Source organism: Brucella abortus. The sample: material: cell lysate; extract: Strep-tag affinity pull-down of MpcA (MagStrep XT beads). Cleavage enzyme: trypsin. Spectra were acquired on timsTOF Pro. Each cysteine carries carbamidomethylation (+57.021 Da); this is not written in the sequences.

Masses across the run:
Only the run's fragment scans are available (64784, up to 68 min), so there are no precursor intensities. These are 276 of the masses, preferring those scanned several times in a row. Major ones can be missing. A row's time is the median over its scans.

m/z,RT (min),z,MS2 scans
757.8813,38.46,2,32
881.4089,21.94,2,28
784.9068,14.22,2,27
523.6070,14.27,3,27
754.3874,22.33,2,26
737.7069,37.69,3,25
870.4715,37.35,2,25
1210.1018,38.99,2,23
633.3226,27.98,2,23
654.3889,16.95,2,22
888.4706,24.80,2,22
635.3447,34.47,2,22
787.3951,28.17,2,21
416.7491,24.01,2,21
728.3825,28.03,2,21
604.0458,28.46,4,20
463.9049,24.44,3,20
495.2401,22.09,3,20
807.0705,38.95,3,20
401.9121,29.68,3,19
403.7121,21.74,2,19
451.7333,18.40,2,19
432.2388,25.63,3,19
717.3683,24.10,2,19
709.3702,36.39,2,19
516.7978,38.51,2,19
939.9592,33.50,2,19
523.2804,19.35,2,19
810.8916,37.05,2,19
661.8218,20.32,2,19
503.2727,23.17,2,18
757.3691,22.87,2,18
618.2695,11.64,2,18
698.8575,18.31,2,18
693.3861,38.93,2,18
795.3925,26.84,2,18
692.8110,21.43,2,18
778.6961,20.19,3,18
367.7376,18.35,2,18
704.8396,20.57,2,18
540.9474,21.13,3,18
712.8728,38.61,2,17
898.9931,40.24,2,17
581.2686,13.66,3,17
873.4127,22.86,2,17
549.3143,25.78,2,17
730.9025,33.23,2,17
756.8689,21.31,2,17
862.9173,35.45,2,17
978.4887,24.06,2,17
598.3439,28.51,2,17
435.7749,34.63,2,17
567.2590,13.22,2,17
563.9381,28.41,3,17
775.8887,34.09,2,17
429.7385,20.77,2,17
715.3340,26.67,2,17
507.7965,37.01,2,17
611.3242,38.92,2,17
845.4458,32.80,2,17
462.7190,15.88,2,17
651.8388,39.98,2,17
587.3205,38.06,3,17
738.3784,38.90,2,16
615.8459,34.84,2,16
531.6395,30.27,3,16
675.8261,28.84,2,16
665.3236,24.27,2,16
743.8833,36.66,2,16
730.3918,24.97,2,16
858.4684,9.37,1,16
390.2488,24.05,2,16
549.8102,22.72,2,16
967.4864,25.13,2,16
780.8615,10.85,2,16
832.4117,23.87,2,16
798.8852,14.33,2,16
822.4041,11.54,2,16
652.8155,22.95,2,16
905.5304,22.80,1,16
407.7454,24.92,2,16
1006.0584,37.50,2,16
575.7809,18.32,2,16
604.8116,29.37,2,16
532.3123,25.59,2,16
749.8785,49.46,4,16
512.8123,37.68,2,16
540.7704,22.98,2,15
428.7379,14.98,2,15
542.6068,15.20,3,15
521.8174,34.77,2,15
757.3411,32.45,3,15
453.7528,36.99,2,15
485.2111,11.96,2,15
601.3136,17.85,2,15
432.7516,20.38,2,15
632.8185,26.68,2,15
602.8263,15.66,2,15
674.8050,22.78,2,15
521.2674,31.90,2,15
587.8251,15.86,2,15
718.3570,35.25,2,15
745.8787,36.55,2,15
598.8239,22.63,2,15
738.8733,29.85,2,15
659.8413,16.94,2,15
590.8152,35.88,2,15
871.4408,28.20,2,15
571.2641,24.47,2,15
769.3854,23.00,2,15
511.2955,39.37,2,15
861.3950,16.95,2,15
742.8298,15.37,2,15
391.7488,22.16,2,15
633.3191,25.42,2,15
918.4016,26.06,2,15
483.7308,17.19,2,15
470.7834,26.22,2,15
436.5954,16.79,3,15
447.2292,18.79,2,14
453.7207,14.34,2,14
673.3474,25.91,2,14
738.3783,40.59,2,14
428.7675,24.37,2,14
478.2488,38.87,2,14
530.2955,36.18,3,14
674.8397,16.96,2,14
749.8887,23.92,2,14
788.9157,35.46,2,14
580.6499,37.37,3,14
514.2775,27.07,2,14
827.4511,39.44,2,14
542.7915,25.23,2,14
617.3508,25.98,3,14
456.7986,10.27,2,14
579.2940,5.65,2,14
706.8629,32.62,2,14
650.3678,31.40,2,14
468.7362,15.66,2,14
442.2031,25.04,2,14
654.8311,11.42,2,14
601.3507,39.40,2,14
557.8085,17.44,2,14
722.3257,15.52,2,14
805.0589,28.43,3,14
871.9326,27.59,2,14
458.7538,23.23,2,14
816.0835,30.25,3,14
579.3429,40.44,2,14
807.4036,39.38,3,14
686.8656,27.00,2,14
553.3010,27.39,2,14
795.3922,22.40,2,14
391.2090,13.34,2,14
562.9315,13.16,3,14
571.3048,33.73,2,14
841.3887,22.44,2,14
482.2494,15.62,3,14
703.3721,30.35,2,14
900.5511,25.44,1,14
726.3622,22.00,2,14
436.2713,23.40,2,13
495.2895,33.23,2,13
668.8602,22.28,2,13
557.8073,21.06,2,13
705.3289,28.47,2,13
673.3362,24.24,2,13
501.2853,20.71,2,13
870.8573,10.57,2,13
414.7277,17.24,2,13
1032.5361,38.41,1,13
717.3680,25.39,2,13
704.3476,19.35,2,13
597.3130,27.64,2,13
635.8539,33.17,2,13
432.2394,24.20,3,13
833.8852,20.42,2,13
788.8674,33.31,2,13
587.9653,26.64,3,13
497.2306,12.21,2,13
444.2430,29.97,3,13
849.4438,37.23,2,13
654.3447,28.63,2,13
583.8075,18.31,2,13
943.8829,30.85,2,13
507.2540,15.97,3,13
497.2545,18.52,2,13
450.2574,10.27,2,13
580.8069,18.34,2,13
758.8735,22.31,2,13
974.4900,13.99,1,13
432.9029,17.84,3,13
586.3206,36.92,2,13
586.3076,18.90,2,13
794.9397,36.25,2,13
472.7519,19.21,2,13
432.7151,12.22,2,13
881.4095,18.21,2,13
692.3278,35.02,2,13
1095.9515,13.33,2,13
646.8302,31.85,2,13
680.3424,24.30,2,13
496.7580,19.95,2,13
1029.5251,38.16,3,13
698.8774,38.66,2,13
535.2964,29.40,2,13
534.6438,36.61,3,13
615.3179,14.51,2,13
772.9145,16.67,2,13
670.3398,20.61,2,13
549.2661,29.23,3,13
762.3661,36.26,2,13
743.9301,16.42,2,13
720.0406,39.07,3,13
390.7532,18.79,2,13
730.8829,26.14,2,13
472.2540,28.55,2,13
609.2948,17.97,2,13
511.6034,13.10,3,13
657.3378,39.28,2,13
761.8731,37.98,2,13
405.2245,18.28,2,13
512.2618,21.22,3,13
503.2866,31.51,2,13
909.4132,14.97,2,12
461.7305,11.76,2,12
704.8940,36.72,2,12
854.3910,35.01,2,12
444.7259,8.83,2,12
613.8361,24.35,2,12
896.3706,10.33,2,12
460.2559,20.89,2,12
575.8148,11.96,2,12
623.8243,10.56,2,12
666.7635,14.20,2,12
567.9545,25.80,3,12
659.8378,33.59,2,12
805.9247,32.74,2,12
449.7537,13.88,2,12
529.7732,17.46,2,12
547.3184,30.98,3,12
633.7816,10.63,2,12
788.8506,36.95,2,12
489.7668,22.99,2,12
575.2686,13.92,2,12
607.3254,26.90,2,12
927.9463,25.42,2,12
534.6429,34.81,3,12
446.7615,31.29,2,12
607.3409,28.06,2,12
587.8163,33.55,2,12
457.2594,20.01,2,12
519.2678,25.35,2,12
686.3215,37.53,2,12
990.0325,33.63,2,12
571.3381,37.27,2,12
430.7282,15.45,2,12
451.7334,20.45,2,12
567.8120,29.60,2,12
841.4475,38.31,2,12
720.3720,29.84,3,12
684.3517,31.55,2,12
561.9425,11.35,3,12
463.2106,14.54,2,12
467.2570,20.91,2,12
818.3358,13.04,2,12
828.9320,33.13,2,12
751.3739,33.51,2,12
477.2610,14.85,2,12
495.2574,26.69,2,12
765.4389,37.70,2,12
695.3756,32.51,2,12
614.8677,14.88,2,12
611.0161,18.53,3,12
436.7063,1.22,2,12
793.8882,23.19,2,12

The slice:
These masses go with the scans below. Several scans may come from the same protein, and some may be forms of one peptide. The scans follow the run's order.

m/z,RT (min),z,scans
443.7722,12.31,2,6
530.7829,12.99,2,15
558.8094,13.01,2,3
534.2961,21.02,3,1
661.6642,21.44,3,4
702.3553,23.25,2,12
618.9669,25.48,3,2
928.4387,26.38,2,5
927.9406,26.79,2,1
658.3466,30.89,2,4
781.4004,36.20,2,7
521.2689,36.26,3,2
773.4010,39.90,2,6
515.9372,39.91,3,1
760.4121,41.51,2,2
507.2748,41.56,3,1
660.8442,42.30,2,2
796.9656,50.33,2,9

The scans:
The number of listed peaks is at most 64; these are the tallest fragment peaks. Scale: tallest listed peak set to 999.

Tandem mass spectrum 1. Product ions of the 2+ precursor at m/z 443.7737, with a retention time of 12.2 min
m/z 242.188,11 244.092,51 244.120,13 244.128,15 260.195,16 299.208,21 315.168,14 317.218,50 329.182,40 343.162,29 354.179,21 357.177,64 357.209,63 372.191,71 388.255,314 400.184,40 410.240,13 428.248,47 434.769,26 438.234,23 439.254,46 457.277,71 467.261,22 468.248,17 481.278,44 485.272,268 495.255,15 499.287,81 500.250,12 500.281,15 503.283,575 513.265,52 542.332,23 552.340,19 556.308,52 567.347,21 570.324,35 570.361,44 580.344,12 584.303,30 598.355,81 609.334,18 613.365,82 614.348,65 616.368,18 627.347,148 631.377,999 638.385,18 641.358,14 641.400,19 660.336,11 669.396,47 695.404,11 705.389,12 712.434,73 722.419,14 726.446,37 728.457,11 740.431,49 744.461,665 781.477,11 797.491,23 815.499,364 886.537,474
Fragment annotation: 260.195 = y2 +LK, 317.218 = y3 +G, 388.255 = y4 +A, 503.283 = y5 +D, 631.377 = y6 +K, 744.461 = y7 +L, 815.499 = y8 +A, 499.287 = b5, 570.324 = b6 +A, 627.347 = b7 +G, 740.431 = b8 +L, 242.188 = y2-H2O, 299.208 = y3-H2O, 485.272 = y5-H2O, 613.365 = y6-H2O, 614.348 = y6-NH3, 726.446 = y7-H2O, 797.491 = y8-H2O, 481.278 = b5-H2O, 609.334 = b7-H2O, 722.419 = b8-H2O, 542.332 = a6, 712.434 = a8, 434.769 = p-H2O^2, 886.537 = p, 244.092 = DAG internal, 244.128 = KD internal, 315.168 = KDA internal, 357.177 = DAGL internal, 372.191 = KDAG internal, 428.248 = ALKD internal
Candidates, best first:
#1 AALKDAGLK - 0.99
From: Chaperone protein DnaK (dnaK, Q57AD7)

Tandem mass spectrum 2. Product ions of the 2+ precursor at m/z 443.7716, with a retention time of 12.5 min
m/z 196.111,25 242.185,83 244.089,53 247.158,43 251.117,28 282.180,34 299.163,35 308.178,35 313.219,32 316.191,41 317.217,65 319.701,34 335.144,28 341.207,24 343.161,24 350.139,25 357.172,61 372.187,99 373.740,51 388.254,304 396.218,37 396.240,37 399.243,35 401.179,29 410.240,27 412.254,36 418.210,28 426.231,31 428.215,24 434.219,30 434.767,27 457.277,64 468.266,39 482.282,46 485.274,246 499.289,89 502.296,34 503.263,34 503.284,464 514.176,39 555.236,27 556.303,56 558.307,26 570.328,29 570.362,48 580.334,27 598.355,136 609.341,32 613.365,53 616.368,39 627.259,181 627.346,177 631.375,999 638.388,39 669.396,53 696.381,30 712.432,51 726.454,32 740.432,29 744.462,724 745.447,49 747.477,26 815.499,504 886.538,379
Same precursor as scan 1 and at about the same time. Recurring here: that scan's b7, b8, y3, y4, y5, y6, y7 and y8.
Fragment annotation: 317.217 = y3 +GLK, 388.254 = y4 +A, 503.284 = y5 +D, 631.375 = y6 +K, 316.191 = y6^2, 744.462 = y7 +L, 815.499 = y8 +A, 499.289 = b5, 570.328 = b6 +A, 627.346 = b7 +G, 740.432 = b8 +L, 242.185 = y2-H2O, 485.274 = y5-H2O, 613.365 = y6-H2O, 726.454 = y7-H2O, 399.243 = y8-H2O^2, 609.341 = b7-H2O, 712.432 = a8, 434.767 = p-H2O^2, 886.538 = p, 372.187 = KDAG internal
Candidates, best first:
#1 AALKDAGLK - 0.99
From: Chaperone protein DnaK (dnaK, Q57AD7)

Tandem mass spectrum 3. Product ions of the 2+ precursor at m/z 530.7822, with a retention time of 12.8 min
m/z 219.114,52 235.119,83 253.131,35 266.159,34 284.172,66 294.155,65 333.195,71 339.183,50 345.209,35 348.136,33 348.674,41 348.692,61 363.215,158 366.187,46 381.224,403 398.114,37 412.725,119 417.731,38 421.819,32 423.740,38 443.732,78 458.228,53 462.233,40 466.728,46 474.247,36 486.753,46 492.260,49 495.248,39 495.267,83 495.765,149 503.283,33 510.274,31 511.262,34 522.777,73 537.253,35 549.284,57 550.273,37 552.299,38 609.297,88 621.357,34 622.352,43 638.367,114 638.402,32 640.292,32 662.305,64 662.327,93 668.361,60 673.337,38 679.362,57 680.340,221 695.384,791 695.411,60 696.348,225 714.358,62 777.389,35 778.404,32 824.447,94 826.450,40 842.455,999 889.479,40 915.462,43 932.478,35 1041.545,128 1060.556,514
Fragment annotation: 284.172 = y2 +HK, 381.224 = y3 +P, 510.274 = y4 +E, 638.367 = y5 +K, 695.384 = y6 +G, 842.455 = y7 +F, 495.267 = y8^2 +F, 219.114 = b2 +AF, 366.187 = b3 +F, 680.340 = b6 +GKE, 777.389 = b7 +P, 363.215 = y3-H2O, 492.260 = y4-H2O, 824.447 = y7-H2O, 412.725 = y7-H2O^2, 486.753 = y8-NH3^2, 662.327 = b6-H2O, 1060.556 = p, 235.119 = PH internal, 333.195 = FGK internal, 462.233 = FGKE internal
Candidates, best first:
#1 AFFGKEPHK - 0.99
From: Chaperone protein DnaK (dnaK, Q57AD7)

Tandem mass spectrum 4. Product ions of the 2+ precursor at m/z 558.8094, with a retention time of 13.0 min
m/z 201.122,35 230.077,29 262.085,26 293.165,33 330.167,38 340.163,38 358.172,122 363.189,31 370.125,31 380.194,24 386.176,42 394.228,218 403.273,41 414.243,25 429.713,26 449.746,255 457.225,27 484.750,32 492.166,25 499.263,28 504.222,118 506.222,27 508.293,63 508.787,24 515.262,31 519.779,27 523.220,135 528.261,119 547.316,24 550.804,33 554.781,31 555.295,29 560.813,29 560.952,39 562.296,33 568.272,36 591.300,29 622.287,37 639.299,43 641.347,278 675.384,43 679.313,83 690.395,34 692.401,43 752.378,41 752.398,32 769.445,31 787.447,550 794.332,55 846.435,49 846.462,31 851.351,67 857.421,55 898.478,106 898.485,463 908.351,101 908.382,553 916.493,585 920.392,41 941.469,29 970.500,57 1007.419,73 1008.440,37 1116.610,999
Fragment annotation: 690.395 = y6, 787.447 = y7 +P, 394.228 = y7^2, 916.493 = y8 +E, 508.293 = y9^2 +V, 201.122 = b2 +TV, 330.167 = b3 +E, 358.172 = b6^2 +PCK, 857.421 = b8 +AA, 970.500 = b9 +L, 898.485 = y8-H2O, 449.746 = y8-H2O^2, 1116.610 = p, 457.225 = PCKA internal, 528.261 = PCKAA internal, 641.347 = PCKAAL internal
Candidates, best first:
#1 TVEPCKAALK - 0.99
From: Chaperone protein DnaK (dnaK, Q57AD7)

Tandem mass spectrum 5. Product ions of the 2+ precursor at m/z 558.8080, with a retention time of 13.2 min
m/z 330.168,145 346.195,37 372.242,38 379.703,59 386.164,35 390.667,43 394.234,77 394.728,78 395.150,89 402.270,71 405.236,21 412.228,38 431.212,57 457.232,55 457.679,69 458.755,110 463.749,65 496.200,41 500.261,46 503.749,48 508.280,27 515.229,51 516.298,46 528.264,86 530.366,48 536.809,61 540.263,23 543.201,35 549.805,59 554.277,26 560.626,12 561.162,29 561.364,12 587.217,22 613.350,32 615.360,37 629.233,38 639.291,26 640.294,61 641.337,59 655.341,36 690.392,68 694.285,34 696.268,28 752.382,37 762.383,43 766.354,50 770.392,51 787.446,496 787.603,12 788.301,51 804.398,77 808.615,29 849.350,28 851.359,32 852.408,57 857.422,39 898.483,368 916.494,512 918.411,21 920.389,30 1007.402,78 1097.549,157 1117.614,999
The same precursor as scan 4 and at about the same time. Recurring here: scan 4's b3, b8, y6, y7, y7^2, y8 and y9^2.
Fragment annotation: 402.270 = y4, 530.366 = y5 +K, 690.392 = y6 +C, 787.446 = y7 +P, 394.234 = y7^2, 916.494 = y8 +E, 458.755 = y8^2, 508.280 = y9^2 +V, 330.168 = b3 +TVE, 857.422 = b8, 898.483 = y8-H2O, 549.805 = p-H2O^2, 515.229 = EPCK internal, 528.264 = PCKAA internal
Candidates, best first:
#1 TVEPCKAALK - 0.99
From: Chaperone protein DnaK (dnaK, Q57AD7)

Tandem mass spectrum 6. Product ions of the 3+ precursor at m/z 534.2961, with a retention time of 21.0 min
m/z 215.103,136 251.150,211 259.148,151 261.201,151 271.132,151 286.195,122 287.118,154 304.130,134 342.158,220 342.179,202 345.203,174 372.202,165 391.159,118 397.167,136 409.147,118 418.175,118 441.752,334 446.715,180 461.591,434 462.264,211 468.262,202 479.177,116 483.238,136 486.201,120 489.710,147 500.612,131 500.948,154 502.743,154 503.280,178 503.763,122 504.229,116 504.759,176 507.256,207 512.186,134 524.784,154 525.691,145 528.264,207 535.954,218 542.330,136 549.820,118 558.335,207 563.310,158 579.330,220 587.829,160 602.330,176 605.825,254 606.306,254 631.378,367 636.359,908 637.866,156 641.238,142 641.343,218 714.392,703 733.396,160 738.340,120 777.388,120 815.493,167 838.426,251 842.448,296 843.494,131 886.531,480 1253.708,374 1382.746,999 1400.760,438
Compared with scan 5, this peptide measures about 484.27 Da heavier. Shifted by that mass, divided by the ion's charge: that scan's y4 to 886.531 (y9 here), y7^2 to 636.359 (y12^2 here), y8 to 1400.760 (y13 here).
Fragment annotation: 503.280 = y5, 631.378 = y6 +K, 815.493 = y8 +AL, 886.531 = y9 +A, 587.829 = y11^2 +CK, 636.359 = y12^2 +P, 1400.760 = y13 +E, 500.612 = y14^3 +V, 1253.708 = y12-H2O, 1382.746 = y13-H2O, 486.201 = VEPC internal, 641.343 = PCKAAL internal, 500.948 = y14^3 M+1
Candidates, best first:
#1 TVEPCKAALKDAGLK - 0.99
From: Chaperone protein DnaK (dnaK, Q57AD7)

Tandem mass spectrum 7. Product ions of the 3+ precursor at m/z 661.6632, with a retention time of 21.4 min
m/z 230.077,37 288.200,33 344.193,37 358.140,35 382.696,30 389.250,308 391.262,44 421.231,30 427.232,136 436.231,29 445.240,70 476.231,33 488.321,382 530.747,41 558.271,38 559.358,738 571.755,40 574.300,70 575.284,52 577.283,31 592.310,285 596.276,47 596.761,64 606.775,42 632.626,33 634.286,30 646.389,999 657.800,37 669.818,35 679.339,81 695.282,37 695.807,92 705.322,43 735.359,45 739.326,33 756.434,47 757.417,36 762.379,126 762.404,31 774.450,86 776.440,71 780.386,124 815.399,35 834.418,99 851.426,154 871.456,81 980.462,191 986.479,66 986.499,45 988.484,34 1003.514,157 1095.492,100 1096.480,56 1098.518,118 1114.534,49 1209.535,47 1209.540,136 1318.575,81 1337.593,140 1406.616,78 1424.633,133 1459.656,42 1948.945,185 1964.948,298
Fragment annotation: 288.200 = y2 +IR, 389.250 = y3 +T, 488.321 = y4 +V, 559.358 = y5 +A, 646.389 = y6 +S, 774.450 = y7 +Q, 1003.514 = y9 +DN, 344.193 = b3 +KSQ, 445.240 = b4 +T, 592.310 = b5 +F, 679.339 = b6 +S, 780.386 = b7 +T, 851.426 = b8 +A, 980.462 = b9 +E, 1095.492 = b10 +D, 1209.540 = b11 +N, 1337.593 = b12 +Q, 1424.633 = b13 +S, 756.434 = y7-H2O, 757.417 = y7-NH3, 871.456 = y8-NH3, 436.231 = y8-NH3^2, 986.499 = y9-NH3, 1114.534 = y10-H2O, 558.271 = y10-NH3^2, 427.232 = b4-H2O, 574.300 = b5-H2O, 575.284 = b5-NH3, 762.379 = b7-H2O, 596.276 = b11-H2O^2, 596.761 = b11-NH3^2, 1406.616 = b13-H2O, 739.326 = b14-H2O^2, 230.077 = DN internal
Candidates, best first:
#1 KSQTFSTAEDNQSAVTIR - 0.99
From: Chaperone protein DnaK (dnaK, Q57AD7)

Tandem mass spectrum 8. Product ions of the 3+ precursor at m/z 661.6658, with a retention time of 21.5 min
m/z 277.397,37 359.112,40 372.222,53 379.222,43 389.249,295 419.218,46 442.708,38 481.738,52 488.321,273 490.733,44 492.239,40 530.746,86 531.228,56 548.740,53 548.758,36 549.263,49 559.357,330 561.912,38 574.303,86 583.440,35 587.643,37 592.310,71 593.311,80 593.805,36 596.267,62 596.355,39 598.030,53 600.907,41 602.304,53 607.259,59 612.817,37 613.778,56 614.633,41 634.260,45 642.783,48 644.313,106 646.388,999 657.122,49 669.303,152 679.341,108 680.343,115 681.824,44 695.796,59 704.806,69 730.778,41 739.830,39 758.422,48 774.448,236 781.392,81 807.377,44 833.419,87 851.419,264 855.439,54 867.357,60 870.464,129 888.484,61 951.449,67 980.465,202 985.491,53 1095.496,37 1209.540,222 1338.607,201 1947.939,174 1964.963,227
Same precursor as scan 7 and at about the same time. Shared peaks include that scan's b9, b10, b11, y3, y4, y5, y6 and y7.
Fragment annotation: 389.249 = y3 +TIR, 488.321 = y4 +V, 559.357 = y5 +A, 646.388 = y6 +S, 774.448 = y7 +Q, 888.484 = y8 +N, 602.304 = y11^2 +AED, 592.310 = b5, 679.341 = b6 +S, 851.419 = b8 +TA, 980.465 = b9 +E, 490.733 = b9^2, 1095.496 = b10 +D, 1209.540 = b11 +N, 669.303 = b12^2 +Q, 372.222 = y3-NH3, 644.313 = y12-NH3^2, 574.303 = b5-H2O, 833.419 = b8-H2O, 596.267 = b11-H2O^2, 739.830 = b14-NH3^2
Candidates, best first:
#1 KSQTFSTAEDNQSAVTIR - 0.99
From: Chaperone protein DnaK (dnaK, Q57AD7)

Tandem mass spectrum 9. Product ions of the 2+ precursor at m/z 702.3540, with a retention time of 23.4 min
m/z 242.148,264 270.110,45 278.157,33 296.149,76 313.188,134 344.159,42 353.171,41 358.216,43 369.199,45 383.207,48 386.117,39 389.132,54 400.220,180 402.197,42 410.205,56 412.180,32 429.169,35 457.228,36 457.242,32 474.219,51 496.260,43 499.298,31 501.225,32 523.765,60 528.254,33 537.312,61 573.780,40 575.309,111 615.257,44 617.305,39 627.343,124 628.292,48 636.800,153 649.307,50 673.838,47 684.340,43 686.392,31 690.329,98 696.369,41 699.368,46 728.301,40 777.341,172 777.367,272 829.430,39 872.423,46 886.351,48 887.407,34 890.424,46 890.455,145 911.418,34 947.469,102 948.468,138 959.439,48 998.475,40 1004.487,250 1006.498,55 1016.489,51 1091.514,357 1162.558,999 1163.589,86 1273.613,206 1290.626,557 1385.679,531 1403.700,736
Fragment annotation: 575.309 = y5, 690.329 = y6 +D, 777.367 = y7 +S, 890.455 = y8 +L, 947.469 = y9 +G, 1004.487 = y10 +G, 1091.514 = y11 +S, 1162.558 = y12 +A, 1290.626 = y13 +Q, 242.148 = b2 +IQ, 313.188 = b3 +A, 400.220 = b4 +S, 457.242 = b5 +G, 627.343 = b7 +GL, 872.423 = y8-H2O, 1273.613 = y13-NH3, 636.800 = y13-H2O^2, 496.260 = b6-H2O, 696.369 = b8-H2O, 1403.700 = p, 344.159 = QASG internal, 389.132 = SDAD internal
Candidates, best first:
#1 IQASGGLSDADIEK - 0.99
From: Chaperone protein DnaK (dnaK, Q57AD7)

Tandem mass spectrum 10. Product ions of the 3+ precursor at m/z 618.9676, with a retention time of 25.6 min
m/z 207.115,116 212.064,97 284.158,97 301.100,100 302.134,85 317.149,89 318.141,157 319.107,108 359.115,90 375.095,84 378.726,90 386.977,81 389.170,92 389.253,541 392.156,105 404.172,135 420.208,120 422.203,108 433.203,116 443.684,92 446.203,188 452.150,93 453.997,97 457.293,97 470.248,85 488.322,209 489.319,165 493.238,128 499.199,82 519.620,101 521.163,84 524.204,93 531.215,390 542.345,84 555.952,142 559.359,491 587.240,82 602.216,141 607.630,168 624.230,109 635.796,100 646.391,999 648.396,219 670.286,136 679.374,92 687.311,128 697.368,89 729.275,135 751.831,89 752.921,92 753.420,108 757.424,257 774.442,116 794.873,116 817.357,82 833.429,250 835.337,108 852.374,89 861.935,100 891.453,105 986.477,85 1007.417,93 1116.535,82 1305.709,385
Compared with scan 7, this peptide measures about 128.09 Da lighter. The peaks in common include that scan's y3, y4, y5, y6 and y7. Moved by the same mass: that scan's b4 to 317.149 (b3 here), b9 to 852.374 (b8 here).
Fragment annotation: 389.253 = y3 +TIR, 488.322 = y4 +V, 559.359 = y5 +A, 646.391 = y6 +S, 774.442 = y7 +Q, 317.149 = b3 +SQT, 852.374 = b8, 757.424 = y7-NH3, 378.726 = y7-H2O^2, 446.203 = b4-H2O, 302.134 = TAE internal, 389.170 = STAE internal
Candidates, best first:
#1 SQTFSTAEDNQSAVTIR - 0.90
From: Chaperone protein DnaK (dnaK, Q57AD7)

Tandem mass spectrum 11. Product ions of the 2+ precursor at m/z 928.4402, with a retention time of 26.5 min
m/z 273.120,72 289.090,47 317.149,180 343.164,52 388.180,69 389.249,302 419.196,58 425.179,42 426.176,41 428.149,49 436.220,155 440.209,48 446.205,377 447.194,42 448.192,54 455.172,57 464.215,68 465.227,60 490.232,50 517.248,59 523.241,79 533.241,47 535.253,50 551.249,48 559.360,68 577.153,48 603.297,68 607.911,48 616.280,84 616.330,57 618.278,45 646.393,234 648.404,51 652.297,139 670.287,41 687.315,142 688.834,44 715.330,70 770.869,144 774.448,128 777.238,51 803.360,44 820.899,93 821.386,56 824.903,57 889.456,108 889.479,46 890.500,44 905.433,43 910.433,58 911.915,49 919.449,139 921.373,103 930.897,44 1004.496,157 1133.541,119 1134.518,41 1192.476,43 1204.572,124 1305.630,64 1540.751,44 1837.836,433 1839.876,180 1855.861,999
Compared with scan 10, the neutral mass is about 0.98 Da heavier. Recurring here: that scan's b3, y3, y5, y6 and y7.
Fragment annotation: 389.249 = y3 +TIR, 559.360 = y5 +AV, 646.393 = y6 +S, 774.448 = y7 +Q, 889.479 = y8 +N[Deamidated], 1004.496 = y9 +D, 1133.541 = y10 +E, 1204.572 = y11 +A, 1305.630 = y12 +T, 820.899 = y15^2 +TFS, 317.149 = b3 +SQT, 464.215 = b4 +F, 551.249 = b5 +S, 652.297 = b6 +T, 446.205 = b4-H2O, 447.194 = b4-NH3, 533.241 = b5-H2O, 1192.476 = b11-H2O, 436.220 = a4, 919.449 = p-H2O^2
Candidates, best first:
#1 SQTFSTAEDN[Deamidated]QSAVTIR - 0.98
From: Chaperone protein DnaK (dnaK, Q57AD7)

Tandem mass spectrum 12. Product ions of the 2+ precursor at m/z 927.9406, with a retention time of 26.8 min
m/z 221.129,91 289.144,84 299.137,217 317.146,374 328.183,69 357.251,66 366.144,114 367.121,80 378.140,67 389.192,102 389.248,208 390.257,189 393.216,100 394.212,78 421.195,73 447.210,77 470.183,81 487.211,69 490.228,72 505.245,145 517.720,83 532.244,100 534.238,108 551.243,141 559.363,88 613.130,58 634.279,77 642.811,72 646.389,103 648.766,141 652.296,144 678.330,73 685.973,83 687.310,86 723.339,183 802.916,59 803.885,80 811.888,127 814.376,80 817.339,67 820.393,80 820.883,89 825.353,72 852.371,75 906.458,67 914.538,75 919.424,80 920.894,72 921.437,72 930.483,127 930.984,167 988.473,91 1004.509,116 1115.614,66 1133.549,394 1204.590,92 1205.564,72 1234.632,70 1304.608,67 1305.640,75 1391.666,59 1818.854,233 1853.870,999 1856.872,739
Same neutral mass as scan 10, at another charge. Shared peaks include that scan's b3, b8, y3, y5 and y6.
Fragment annotation: 389.248 = y3 +TIR, 559.363 = y5 +AV, 646.389 = y6 +S, 1391.666 = y13, 820.393 = y15^2 +TF, 317.146 = b3 +SQT, 551.243 = b5 +FS, 652.296 = b6 +T, 723.339 = b7 +A, 852.371 = b8 +E, 811.888 = y15-NH3^2, 299.137 = b3-H2O, 634.279 = b6-H2O, 919.424 = p-NH3^2
Candidates, best first:
#1 SQTFSTAEDNQSAVTIR - 0.99
From: Chaperone protein DnaK (dnaK, Q57AD7)

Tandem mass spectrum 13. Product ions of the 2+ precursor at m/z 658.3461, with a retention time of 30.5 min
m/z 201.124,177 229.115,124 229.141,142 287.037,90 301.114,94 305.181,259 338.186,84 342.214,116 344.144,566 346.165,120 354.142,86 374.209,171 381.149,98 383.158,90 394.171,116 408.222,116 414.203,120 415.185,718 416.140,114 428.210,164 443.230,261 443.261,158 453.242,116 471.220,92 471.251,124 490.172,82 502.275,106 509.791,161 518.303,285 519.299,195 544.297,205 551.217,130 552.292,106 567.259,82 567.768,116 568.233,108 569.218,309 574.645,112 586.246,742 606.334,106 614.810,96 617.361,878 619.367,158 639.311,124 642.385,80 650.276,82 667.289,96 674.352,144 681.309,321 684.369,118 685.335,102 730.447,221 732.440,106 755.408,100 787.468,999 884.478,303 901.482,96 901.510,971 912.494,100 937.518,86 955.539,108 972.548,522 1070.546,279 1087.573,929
Fragment annotation: 305.181 = y3 +SAK, 617.361 = y6 +VNV, 730.447 = y7 +I, 787.468 = y8 +G, 901.510 = y9 +N, 972.548 = y10 +A, 1087.573 = y11 +D, 544.297 = y11^2, 229.115 = b2 +DI, 344.144 = b3 +D, 415.185 = b4 +A, 586.246 = b6 +NG, 884.478 = y9-NH3, 1070.546 = y11-NH3, 568.233 = b6-H2O, 569.218 = b6-NH3, 201.124 = a2, 301.114 = DAN internal
Candidates, best first:
#1 DIDANGIVNVSAK - 0.99
From: Chaperone protein DnaK (dnaK, Q57AD7)

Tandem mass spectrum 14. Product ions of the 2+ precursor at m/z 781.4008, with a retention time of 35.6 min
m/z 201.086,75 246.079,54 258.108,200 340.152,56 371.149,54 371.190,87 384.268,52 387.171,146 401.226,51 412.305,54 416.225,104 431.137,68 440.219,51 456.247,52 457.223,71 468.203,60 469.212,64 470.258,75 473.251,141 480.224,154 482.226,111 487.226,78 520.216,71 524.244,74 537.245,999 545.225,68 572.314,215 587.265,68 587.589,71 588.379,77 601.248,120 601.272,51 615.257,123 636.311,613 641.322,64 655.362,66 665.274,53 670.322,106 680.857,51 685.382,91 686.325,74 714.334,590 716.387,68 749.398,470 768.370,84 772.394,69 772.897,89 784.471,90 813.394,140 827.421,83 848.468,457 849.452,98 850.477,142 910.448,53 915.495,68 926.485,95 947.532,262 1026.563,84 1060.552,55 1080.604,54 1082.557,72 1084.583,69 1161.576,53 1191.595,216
Fragment annotation: 480.224 = y4, 537.245 = y5 +G, 636.311 = y6 +V, 749.398 = y7 +L, 848.468 = y8 +V, 947.532 = y9 +V, 1191.595 = y11 +DE, 258.108 = b3 +AGE, 371.190 = b4 +I, 615.257 = b6 +DE, 714.334 = b7 +V, 813.394 = b8 +V, 926.485 = b9 +L, 1082.557 = b11 +VG, 520.216 = y5-NH3, 572.314 = y6-CH4SO, 784.471 = y8-CH4SO, 416.225 = y8-NH3^2, 468.203 = b5-H2O, 587.265 = a6, 772.394 = p-H2O^2, 772.897 = p-NH3^2
Candidates, best first:
#1 AGEIDEVVLVGGM[Oxidation]TR - 0.99
From: Chaperone protein DnaK (dnaK, Q57AD7)

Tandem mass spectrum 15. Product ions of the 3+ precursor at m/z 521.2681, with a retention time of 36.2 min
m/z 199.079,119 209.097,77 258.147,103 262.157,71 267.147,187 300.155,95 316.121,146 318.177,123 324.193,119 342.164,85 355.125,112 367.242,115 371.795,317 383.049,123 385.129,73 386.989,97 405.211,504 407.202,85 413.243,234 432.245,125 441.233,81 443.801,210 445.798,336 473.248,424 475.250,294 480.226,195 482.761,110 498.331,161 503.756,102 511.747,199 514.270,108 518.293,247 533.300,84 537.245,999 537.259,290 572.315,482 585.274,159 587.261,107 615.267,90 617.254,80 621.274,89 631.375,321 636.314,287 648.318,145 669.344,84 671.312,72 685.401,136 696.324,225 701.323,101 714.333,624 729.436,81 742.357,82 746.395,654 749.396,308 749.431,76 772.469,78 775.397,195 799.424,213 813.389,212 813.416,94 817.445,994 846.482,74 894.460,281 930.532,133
The same neutral mass as scan 14, in a different charge state. The peaks in common include scan 14's b6, b7, b8, y4, y5, y6 and y7.
Fragment annotation: 480.226 = y4, 537.245 = y5 +G, 636.314 = y6 +V, 749.396 = y7 +L, 615.267 = b6, 714.333 = b7 +V, 813.389 = b8 +V, 473.248 = y5-CH4SO, 572.315 = y6-CH4SO, 685.401 = y7-CH4SO, 696.324 = b7-H2O, 300.155 = GEI internal
Candidates, best first:
#1 AGEIDEVVLVGGM[Oxidation]TR - 0.90
From: Chaperone protein DnaK (dnaK, Q57AD7)

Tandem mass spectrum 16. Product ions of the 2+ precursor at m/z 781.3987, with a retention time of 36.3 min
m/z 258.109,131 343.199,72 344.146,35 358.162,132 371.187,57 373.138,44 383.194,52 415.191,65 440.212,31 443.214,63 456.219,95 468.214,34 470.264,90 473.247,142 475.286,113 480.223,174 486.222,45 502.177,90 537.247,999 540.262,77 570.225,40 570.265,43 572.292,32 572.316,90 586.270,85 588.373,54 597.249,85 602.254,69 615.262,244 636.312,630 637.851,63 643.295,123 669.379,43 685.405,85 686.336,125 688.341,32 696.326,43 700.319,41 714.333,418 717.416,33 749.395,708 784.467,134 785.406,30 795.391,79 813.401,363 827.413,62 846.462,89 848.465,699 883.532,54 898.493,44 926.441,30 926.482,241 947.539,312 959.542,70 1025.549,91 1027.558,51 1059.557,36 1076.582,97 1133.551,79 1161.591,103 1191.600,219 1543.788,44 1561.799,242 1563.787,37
The same neutral mass as scan 15, in a different charge state and at about the same time. Shared peaks include that scan's b6, b7, b8, y4, y5, y6 and y7.
Fragment annotation: 480.223 = y4, 537.247 = y5 +G, 636.312 = y6 +V, 749.395 = y7 +L, 848.465 = y8 +V, 947.539 = y9 +V, 1076.582 = y10 +E, 1191.600 = y11 +D, 258.109 = b3 +AGE, 371.187 = b4 +I, 486.222 = b5 +D, 615.262 = b6 +E, 714.333 = b7 +V, 813.401 = b8 +V, 926.482 = b9 +L, 1025.549 = b10 +V, 473.247 = y5-CH4SO, 572.316 = y6-CH4SO, 784.467 = y8-CH4SO, 883.532 = y9-CH4SO, 1059.557 = y10-NH3, 468.214 = b5-H2O, 597.249 = b6-H2O, 696.326 = b7-H2O, 795.391 = b8-H2O, 343.199 = a4, 686.336 = a7, 785.406 = a8, 898.493 = a9, 344.146 = DEV internal, 358.162 = EID internal, 443.214 = DEVV internal
Candidates, best first:
#1 AGEIDEVVLVGGM[Oxidation]TR - 0.99
From: Chaperone protein DnaK (dnaK, Q57AD7)

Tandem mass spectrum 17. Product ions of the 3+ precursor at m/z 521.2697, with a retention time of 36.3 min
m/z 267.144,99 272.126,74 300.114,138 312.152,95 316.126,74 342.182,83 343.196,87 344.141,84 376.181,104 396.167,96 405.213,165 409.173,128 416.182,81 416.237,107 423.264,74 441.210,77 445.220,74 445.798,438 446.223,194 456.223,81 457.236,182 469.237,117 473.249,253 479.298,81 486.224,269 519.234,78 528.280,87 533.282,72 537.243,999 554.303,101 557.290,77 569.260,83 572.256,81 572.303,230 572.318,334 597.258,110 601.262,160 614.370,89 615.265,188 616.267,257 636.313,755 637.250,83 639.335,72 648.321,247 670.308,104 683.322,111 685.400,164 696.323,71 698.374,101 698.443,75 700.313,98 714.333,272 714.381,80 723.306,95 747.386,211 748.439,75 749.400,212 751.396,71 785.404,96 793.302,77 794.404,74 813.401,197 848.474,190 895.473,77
The same neutral mass as scan 14, in a different charge state. Recurring here: scan 14's b6, b7, b8, y5, y6, y7 and y8.
Fragment annotation: 537.243 = y5, 636.313 = y6 +V, 749.400 = y7 +L, 848.474 = y8 +V, 486.224 = b5, 615.265 = b6 +E, 714.333 = b7 +V, 813.401 = b8 +V, 473.249 = y5-CH4SO, 519.234 = y5-H2O, 572.318 = y6-CH4SO, 685.400 = y7-CH4SO, 597.258 = b6-H2O, 696.323 = b7-H2O, 785.404 = a8
Candidates, best first:
#1 AGEIDEVVLVGGM[Oxidation]TR - 0.90
From: Chaperone protein DnaK (dnaK, Q57AD7)

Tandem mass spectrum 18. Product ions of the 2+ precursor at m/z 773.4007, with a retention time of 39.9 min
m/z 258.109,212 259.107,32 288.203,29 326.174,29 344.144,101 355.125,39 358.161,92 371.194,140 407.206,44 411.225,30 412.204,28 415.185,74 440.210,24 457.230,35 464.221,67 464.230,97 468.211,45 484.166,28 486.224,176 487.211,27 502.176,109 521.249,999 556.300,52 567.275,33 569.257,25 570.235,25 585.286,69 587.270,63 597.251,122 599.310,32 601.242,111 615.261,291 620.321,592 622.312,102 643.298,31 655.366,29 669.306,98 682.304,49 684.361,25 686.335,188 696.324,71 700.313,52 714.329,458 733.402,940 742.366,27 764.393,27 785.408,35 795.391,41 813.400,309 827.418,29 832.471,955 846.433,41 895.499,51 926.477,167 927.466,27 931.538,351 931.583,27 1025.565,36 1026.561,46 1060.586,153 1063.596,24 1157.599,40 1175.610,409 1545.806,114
Compared with scan 15, this peptide measures about 16.00 Da lighter. Recurring here: scan 15's b6, b7 and b8. Moved by the same mass: scan 15's y4 to 464.230, y5 to 521.249, y6 to 620.321, y7 to 733.402.
Fragment annotation: 407.206 = y3 +MTR, 464.230 = y4 +G, 521.249 = y5 +G, 620.321 = y6 +V, 733.402 = y7 +L, 832.471 = y8 +V, 931.538 = y9 +V, 1060.586 = y10 +E, 1175.610 = y11 +D, 258.109 = b3 +AGE, 371.194 = b4 +I, 486.224 = b5 +D, 615.261 = b6 +E, 714.329 = b7 +V, 813.400 = b8 +V, 926.477 = b9 +L, 1025.565 = b10 +V, 1157.599 = y11-H2O, 468.211 = b5-H2O, 597.251 = b6-H2O, 696.324 = b7-H2O, 795.391 = b8-H2O, 587.270 = a6, 686.335 = a7, 785.408 = a8, 764.393 = p-H2O^2, 344.144 = DEV internal, 358.161 = EID internal, 415.185 = GEID internal, 457.230 = IDEV internal, 1026.561 = b10 M+1
Candidates, best first:
#1 AGEIDEVVLVGGMTR - 0.99
From: Chaperone protein DnaK (dnaK, Q57AD7)

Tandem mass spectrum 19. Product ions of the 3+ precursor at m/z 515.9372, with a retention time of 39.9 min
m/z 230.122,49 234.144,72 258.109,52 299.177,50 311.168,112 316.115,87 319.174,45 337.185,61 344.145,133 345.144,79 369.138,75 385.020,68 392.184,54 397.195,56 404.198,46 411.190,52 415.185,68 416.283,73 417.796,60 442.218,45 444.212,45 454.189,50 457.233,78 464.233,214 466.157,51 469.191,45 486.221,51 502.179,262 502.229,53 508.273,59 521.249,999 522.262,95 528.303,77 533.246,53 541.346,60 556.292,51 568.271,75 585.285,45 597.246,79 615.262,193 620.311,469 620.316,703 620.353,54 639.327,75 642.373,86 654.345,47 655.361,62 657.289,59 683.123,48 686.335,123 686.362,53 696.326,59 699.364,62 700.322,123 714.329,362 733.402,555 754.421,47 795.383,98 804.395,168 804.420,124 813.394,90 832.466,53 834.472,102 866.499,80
Same neutral mass as scan 18, at another charge and at about the same time. Shared peaks include scan 18's b6, b7, b8, y4, y5, y6, y7 and y8.
Fragment annotation: 464.233 = y4, 521.249 = y5 +G, 620.316 = y6 +V, 733.402 = y7 +L, 832.466 = y8 +V, 258.109 = b3 +AGE, 486.221 = b5 +ID, 615.262 = b6 +E, 714.329 = b7 +V, 813.394 = b8 +V, 597.246 = b6-H2O, 696.326 = b7-H2O, 795.383 = b8-H2O, 686.335 = a7, 344.145 = DEV internal
Candidates, best first:
#1 AGEIDEVVLVGGMTR - 0.99
From: Chaperone protein DnaK (dnaK, Q57AD7)

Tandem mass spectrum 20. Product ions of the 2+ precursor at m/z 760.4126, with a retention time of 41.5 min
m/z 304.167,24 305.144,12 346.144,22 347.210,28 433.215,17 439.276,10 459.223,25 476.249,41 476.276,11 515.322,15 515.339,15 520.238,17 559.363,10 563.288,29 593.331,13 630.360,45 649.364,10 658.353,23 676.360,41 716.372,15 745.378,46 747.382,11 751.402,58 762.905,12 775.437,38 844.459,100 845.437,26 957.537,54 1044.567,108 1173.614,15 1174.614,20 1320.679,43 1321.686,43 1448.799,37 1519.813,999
Fragment annotation: 515.322 = y4, 630.360 = y5 +D, 745.378 = y6 +D, 844.459 = y7 +V, 957.537 = y8 +L, 1044.567 = y9 +S, 1173.614 = y10 +E, 1320.679 = y11 +F, 1448.799 = y12 +K, 347.210 = b3 +AKF, 476.249 = b4 +E, 563.288 = b5 +S, 676.360 = b6 +L, 775.437 = b7 +V, 716.372 = y12-NH3^2, 459.223 = b4-NH3, 658.353 = b6-H2O, 751.402 = p-H2O^2, 1519.813 = p, 1174.614 = y10 M+1, 1321.686 = y11 M+1
Candidates, best first:
#1 AKFESLVDDLVQR - 0.99
From: Chaperone protein DnaK (dnaK, Q57AD7)

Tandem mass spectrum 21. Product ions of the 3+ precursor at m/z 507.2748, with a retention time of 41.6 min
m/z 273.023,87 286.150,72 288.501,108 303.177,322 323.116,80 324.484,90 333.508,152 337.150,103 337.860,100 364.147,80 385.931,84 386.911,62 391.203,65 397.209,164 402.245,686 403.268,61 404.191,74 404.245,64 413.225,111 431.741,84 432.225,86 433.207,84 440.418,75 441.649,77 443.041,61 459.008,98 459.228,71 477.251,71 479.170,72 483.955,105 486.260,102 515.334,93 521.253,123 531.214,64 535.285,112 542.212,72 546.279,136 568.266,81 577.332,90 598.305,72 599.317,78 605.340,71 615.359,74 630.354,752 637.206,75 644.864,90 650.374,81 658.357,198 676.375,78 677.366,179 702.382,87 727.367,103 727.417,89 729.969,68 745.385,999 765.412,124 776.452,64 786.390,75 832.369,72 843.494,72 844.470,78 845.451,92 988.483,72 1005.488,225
The same neutral mass as scan 20, in a different charge state and at about the same time. Recurring here: that scan's b6, y4, y5 and y6.
Fragment annotation: 303.177 = y2 +QR, 402.245 = y3 +V, 515.334 = y4 +L, 630.354 = y5 +D, 745.385 = y6 +D, 676.375 = b6, 1005.488 = b9 +VDD, 286.150 = y2-NH3, 727.367 = y6-H2O, 459.228 = b4-NH3, 658.357 = b6-H2O, 364.147 = FES internal
Candidates, best first:
#1 AKFESLVDDLVQR - 0.99
From: Chaperone protein DnaK (dnaK, Q57AD7)

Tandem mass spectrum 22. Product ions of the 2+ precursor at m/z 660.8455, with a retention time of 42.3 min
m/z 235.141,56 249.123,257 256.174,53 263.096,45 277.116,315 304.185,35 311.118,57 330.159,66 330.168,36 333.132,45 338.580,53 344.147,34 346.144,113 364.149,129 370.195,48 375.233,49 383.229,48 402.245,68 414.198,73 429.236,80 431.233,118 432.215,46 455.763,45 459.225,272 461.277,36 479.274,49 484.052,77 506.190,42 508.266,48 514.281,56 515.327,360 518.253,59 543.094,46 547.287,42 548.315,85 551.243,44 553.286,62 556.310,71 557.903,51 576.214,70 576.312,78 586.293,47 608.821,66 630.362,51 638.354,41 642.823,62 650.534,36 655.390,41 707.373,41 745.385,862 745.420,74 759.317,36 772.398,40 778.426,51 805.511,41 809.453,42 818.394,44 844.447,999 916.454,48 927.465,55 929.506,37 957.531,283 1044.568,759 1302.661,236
Compared with scan 21, this peptide measures about 199.13 Da lighter. Recurring here: scan 21's y3, y4, y5 and y6.
Fragment annotation: 402.245 = y3 +VQR, 515.327 = y4 +L, 630.362 = y5 +D, 745.385 = y6 +D, 844.447 = y7 +V, 957.531 = y8 +L, 479.274 = y8^2, 1044.568 = y9 +S, 277.116 = b2 +FE, 364.149 = b3 +S, 576.312 = b5 +LV, 514.281 = y9-NH3^2, 346.144 = b3-H2O, 459.225 = b4-H2O, 249.123 = a2, 330.168 = ESL internal, 344.147 = DDL internal, 429.236 = ESLV internal
Candidates, best first:
#1 FESLVDDLVQR - 0.99
From: Chaperone protein DnaK (dnaK, Q57AD7)

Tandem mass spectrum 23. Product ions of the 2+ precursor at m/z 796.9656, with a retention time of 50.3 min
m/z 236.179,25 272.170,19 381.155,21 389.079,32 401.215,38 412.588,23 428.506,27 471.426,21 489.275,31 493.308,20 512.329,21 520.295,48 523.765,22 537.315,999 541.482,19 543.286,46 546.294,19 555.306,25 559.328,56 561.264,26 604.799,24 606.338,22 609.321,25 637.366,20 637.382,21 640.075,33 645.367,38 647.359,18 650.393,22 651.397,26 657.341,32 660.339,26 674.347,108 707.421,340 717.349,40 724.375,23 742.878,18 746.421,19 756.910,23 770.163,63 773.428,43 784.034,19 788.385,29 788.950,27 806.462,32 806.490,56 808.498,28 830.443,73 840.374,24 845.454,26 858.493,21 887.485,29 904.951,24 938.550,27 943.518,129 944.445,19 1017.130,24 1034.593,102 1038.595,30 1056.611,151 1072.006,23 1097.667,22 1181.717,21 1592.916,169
Fragment annotation: 272.170 = y2 +PR, 537.315 = y5 +PPA, 650.393 = y6 +I, 707.421 = y7 +G, 806.490 = y8 +V, 1034.593 = y10 +DL, 559.328 = b5, 674.347 = b6 +D, 943.518 = b9 +LVG, 1056.611 = b10 +I, 520.295 = y5-NH3, 1038.595 = b10-H2O, 1592.916 = p
Candidates, best first:
#1 LLGQFDLVGIPPAPR - 0.99
From: Chaperone protein DnaK (dnaK, Q57AD7)

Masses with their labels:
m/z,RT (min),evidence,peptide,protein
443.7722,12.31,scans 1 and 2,AALKDAGLK,dnaK
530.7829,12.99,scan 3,AFFGKEPHK,dnaK
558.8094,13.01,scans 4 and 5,TVEPCKAALK,dnaK
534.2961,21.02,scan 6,TVEPCKAALKDAGLK,dnaK
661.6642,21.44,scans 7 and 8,KSQTFSTAEDNQSAVTIR,dnaK
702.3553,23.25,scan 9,IQASGGLSDADIEK,dnaK
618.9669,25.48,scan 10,SQTFSTAEDNQSAVTIR,dnaK
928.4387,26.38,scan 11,SQTFSTAEDN[Deamidated]QSAVTIR,dnaK
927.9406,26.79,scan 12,SQTFSTAEDNQSAVTIR,dnaK
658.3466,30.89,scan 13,DIDANGIVNVSAK,dnaK
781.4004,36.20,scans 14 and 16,AGEIDEVVLVGGM[Oxidation]TR,dnaK
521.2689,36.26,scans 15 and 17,AGEIDEVVLVGGM[Oxidation]TR,dnaK
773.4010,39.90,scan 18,AGEIDEVVLVGGMTR,dnaK
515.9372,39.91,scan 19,AGEIDEVVLVGGMTR,dnaK
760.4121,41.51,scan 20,AKFESLVDDLVQR,dnaK
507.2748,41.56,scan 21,AKFESLVDDLVQR,dnaK
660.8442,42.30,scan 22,FESLVDDLVQR,dnaK
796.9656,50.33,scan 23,LLGQFDLVGIPPAPR,dnaK

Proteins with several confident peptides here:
- Scans 1, 2, 3, 4, 5, 6, 7, 8, 9, 10, 11, 12, 13, 14, 15, 16, 17, 18, 19, 20, 21, 22 and 23: 12 peptides of Chaperone protein DnaK (dnaK, Q57AD7). These scans cover residues 298-340, 350-358, 417-434, 448-462, 472-484 and 496-509 of its 637 residues.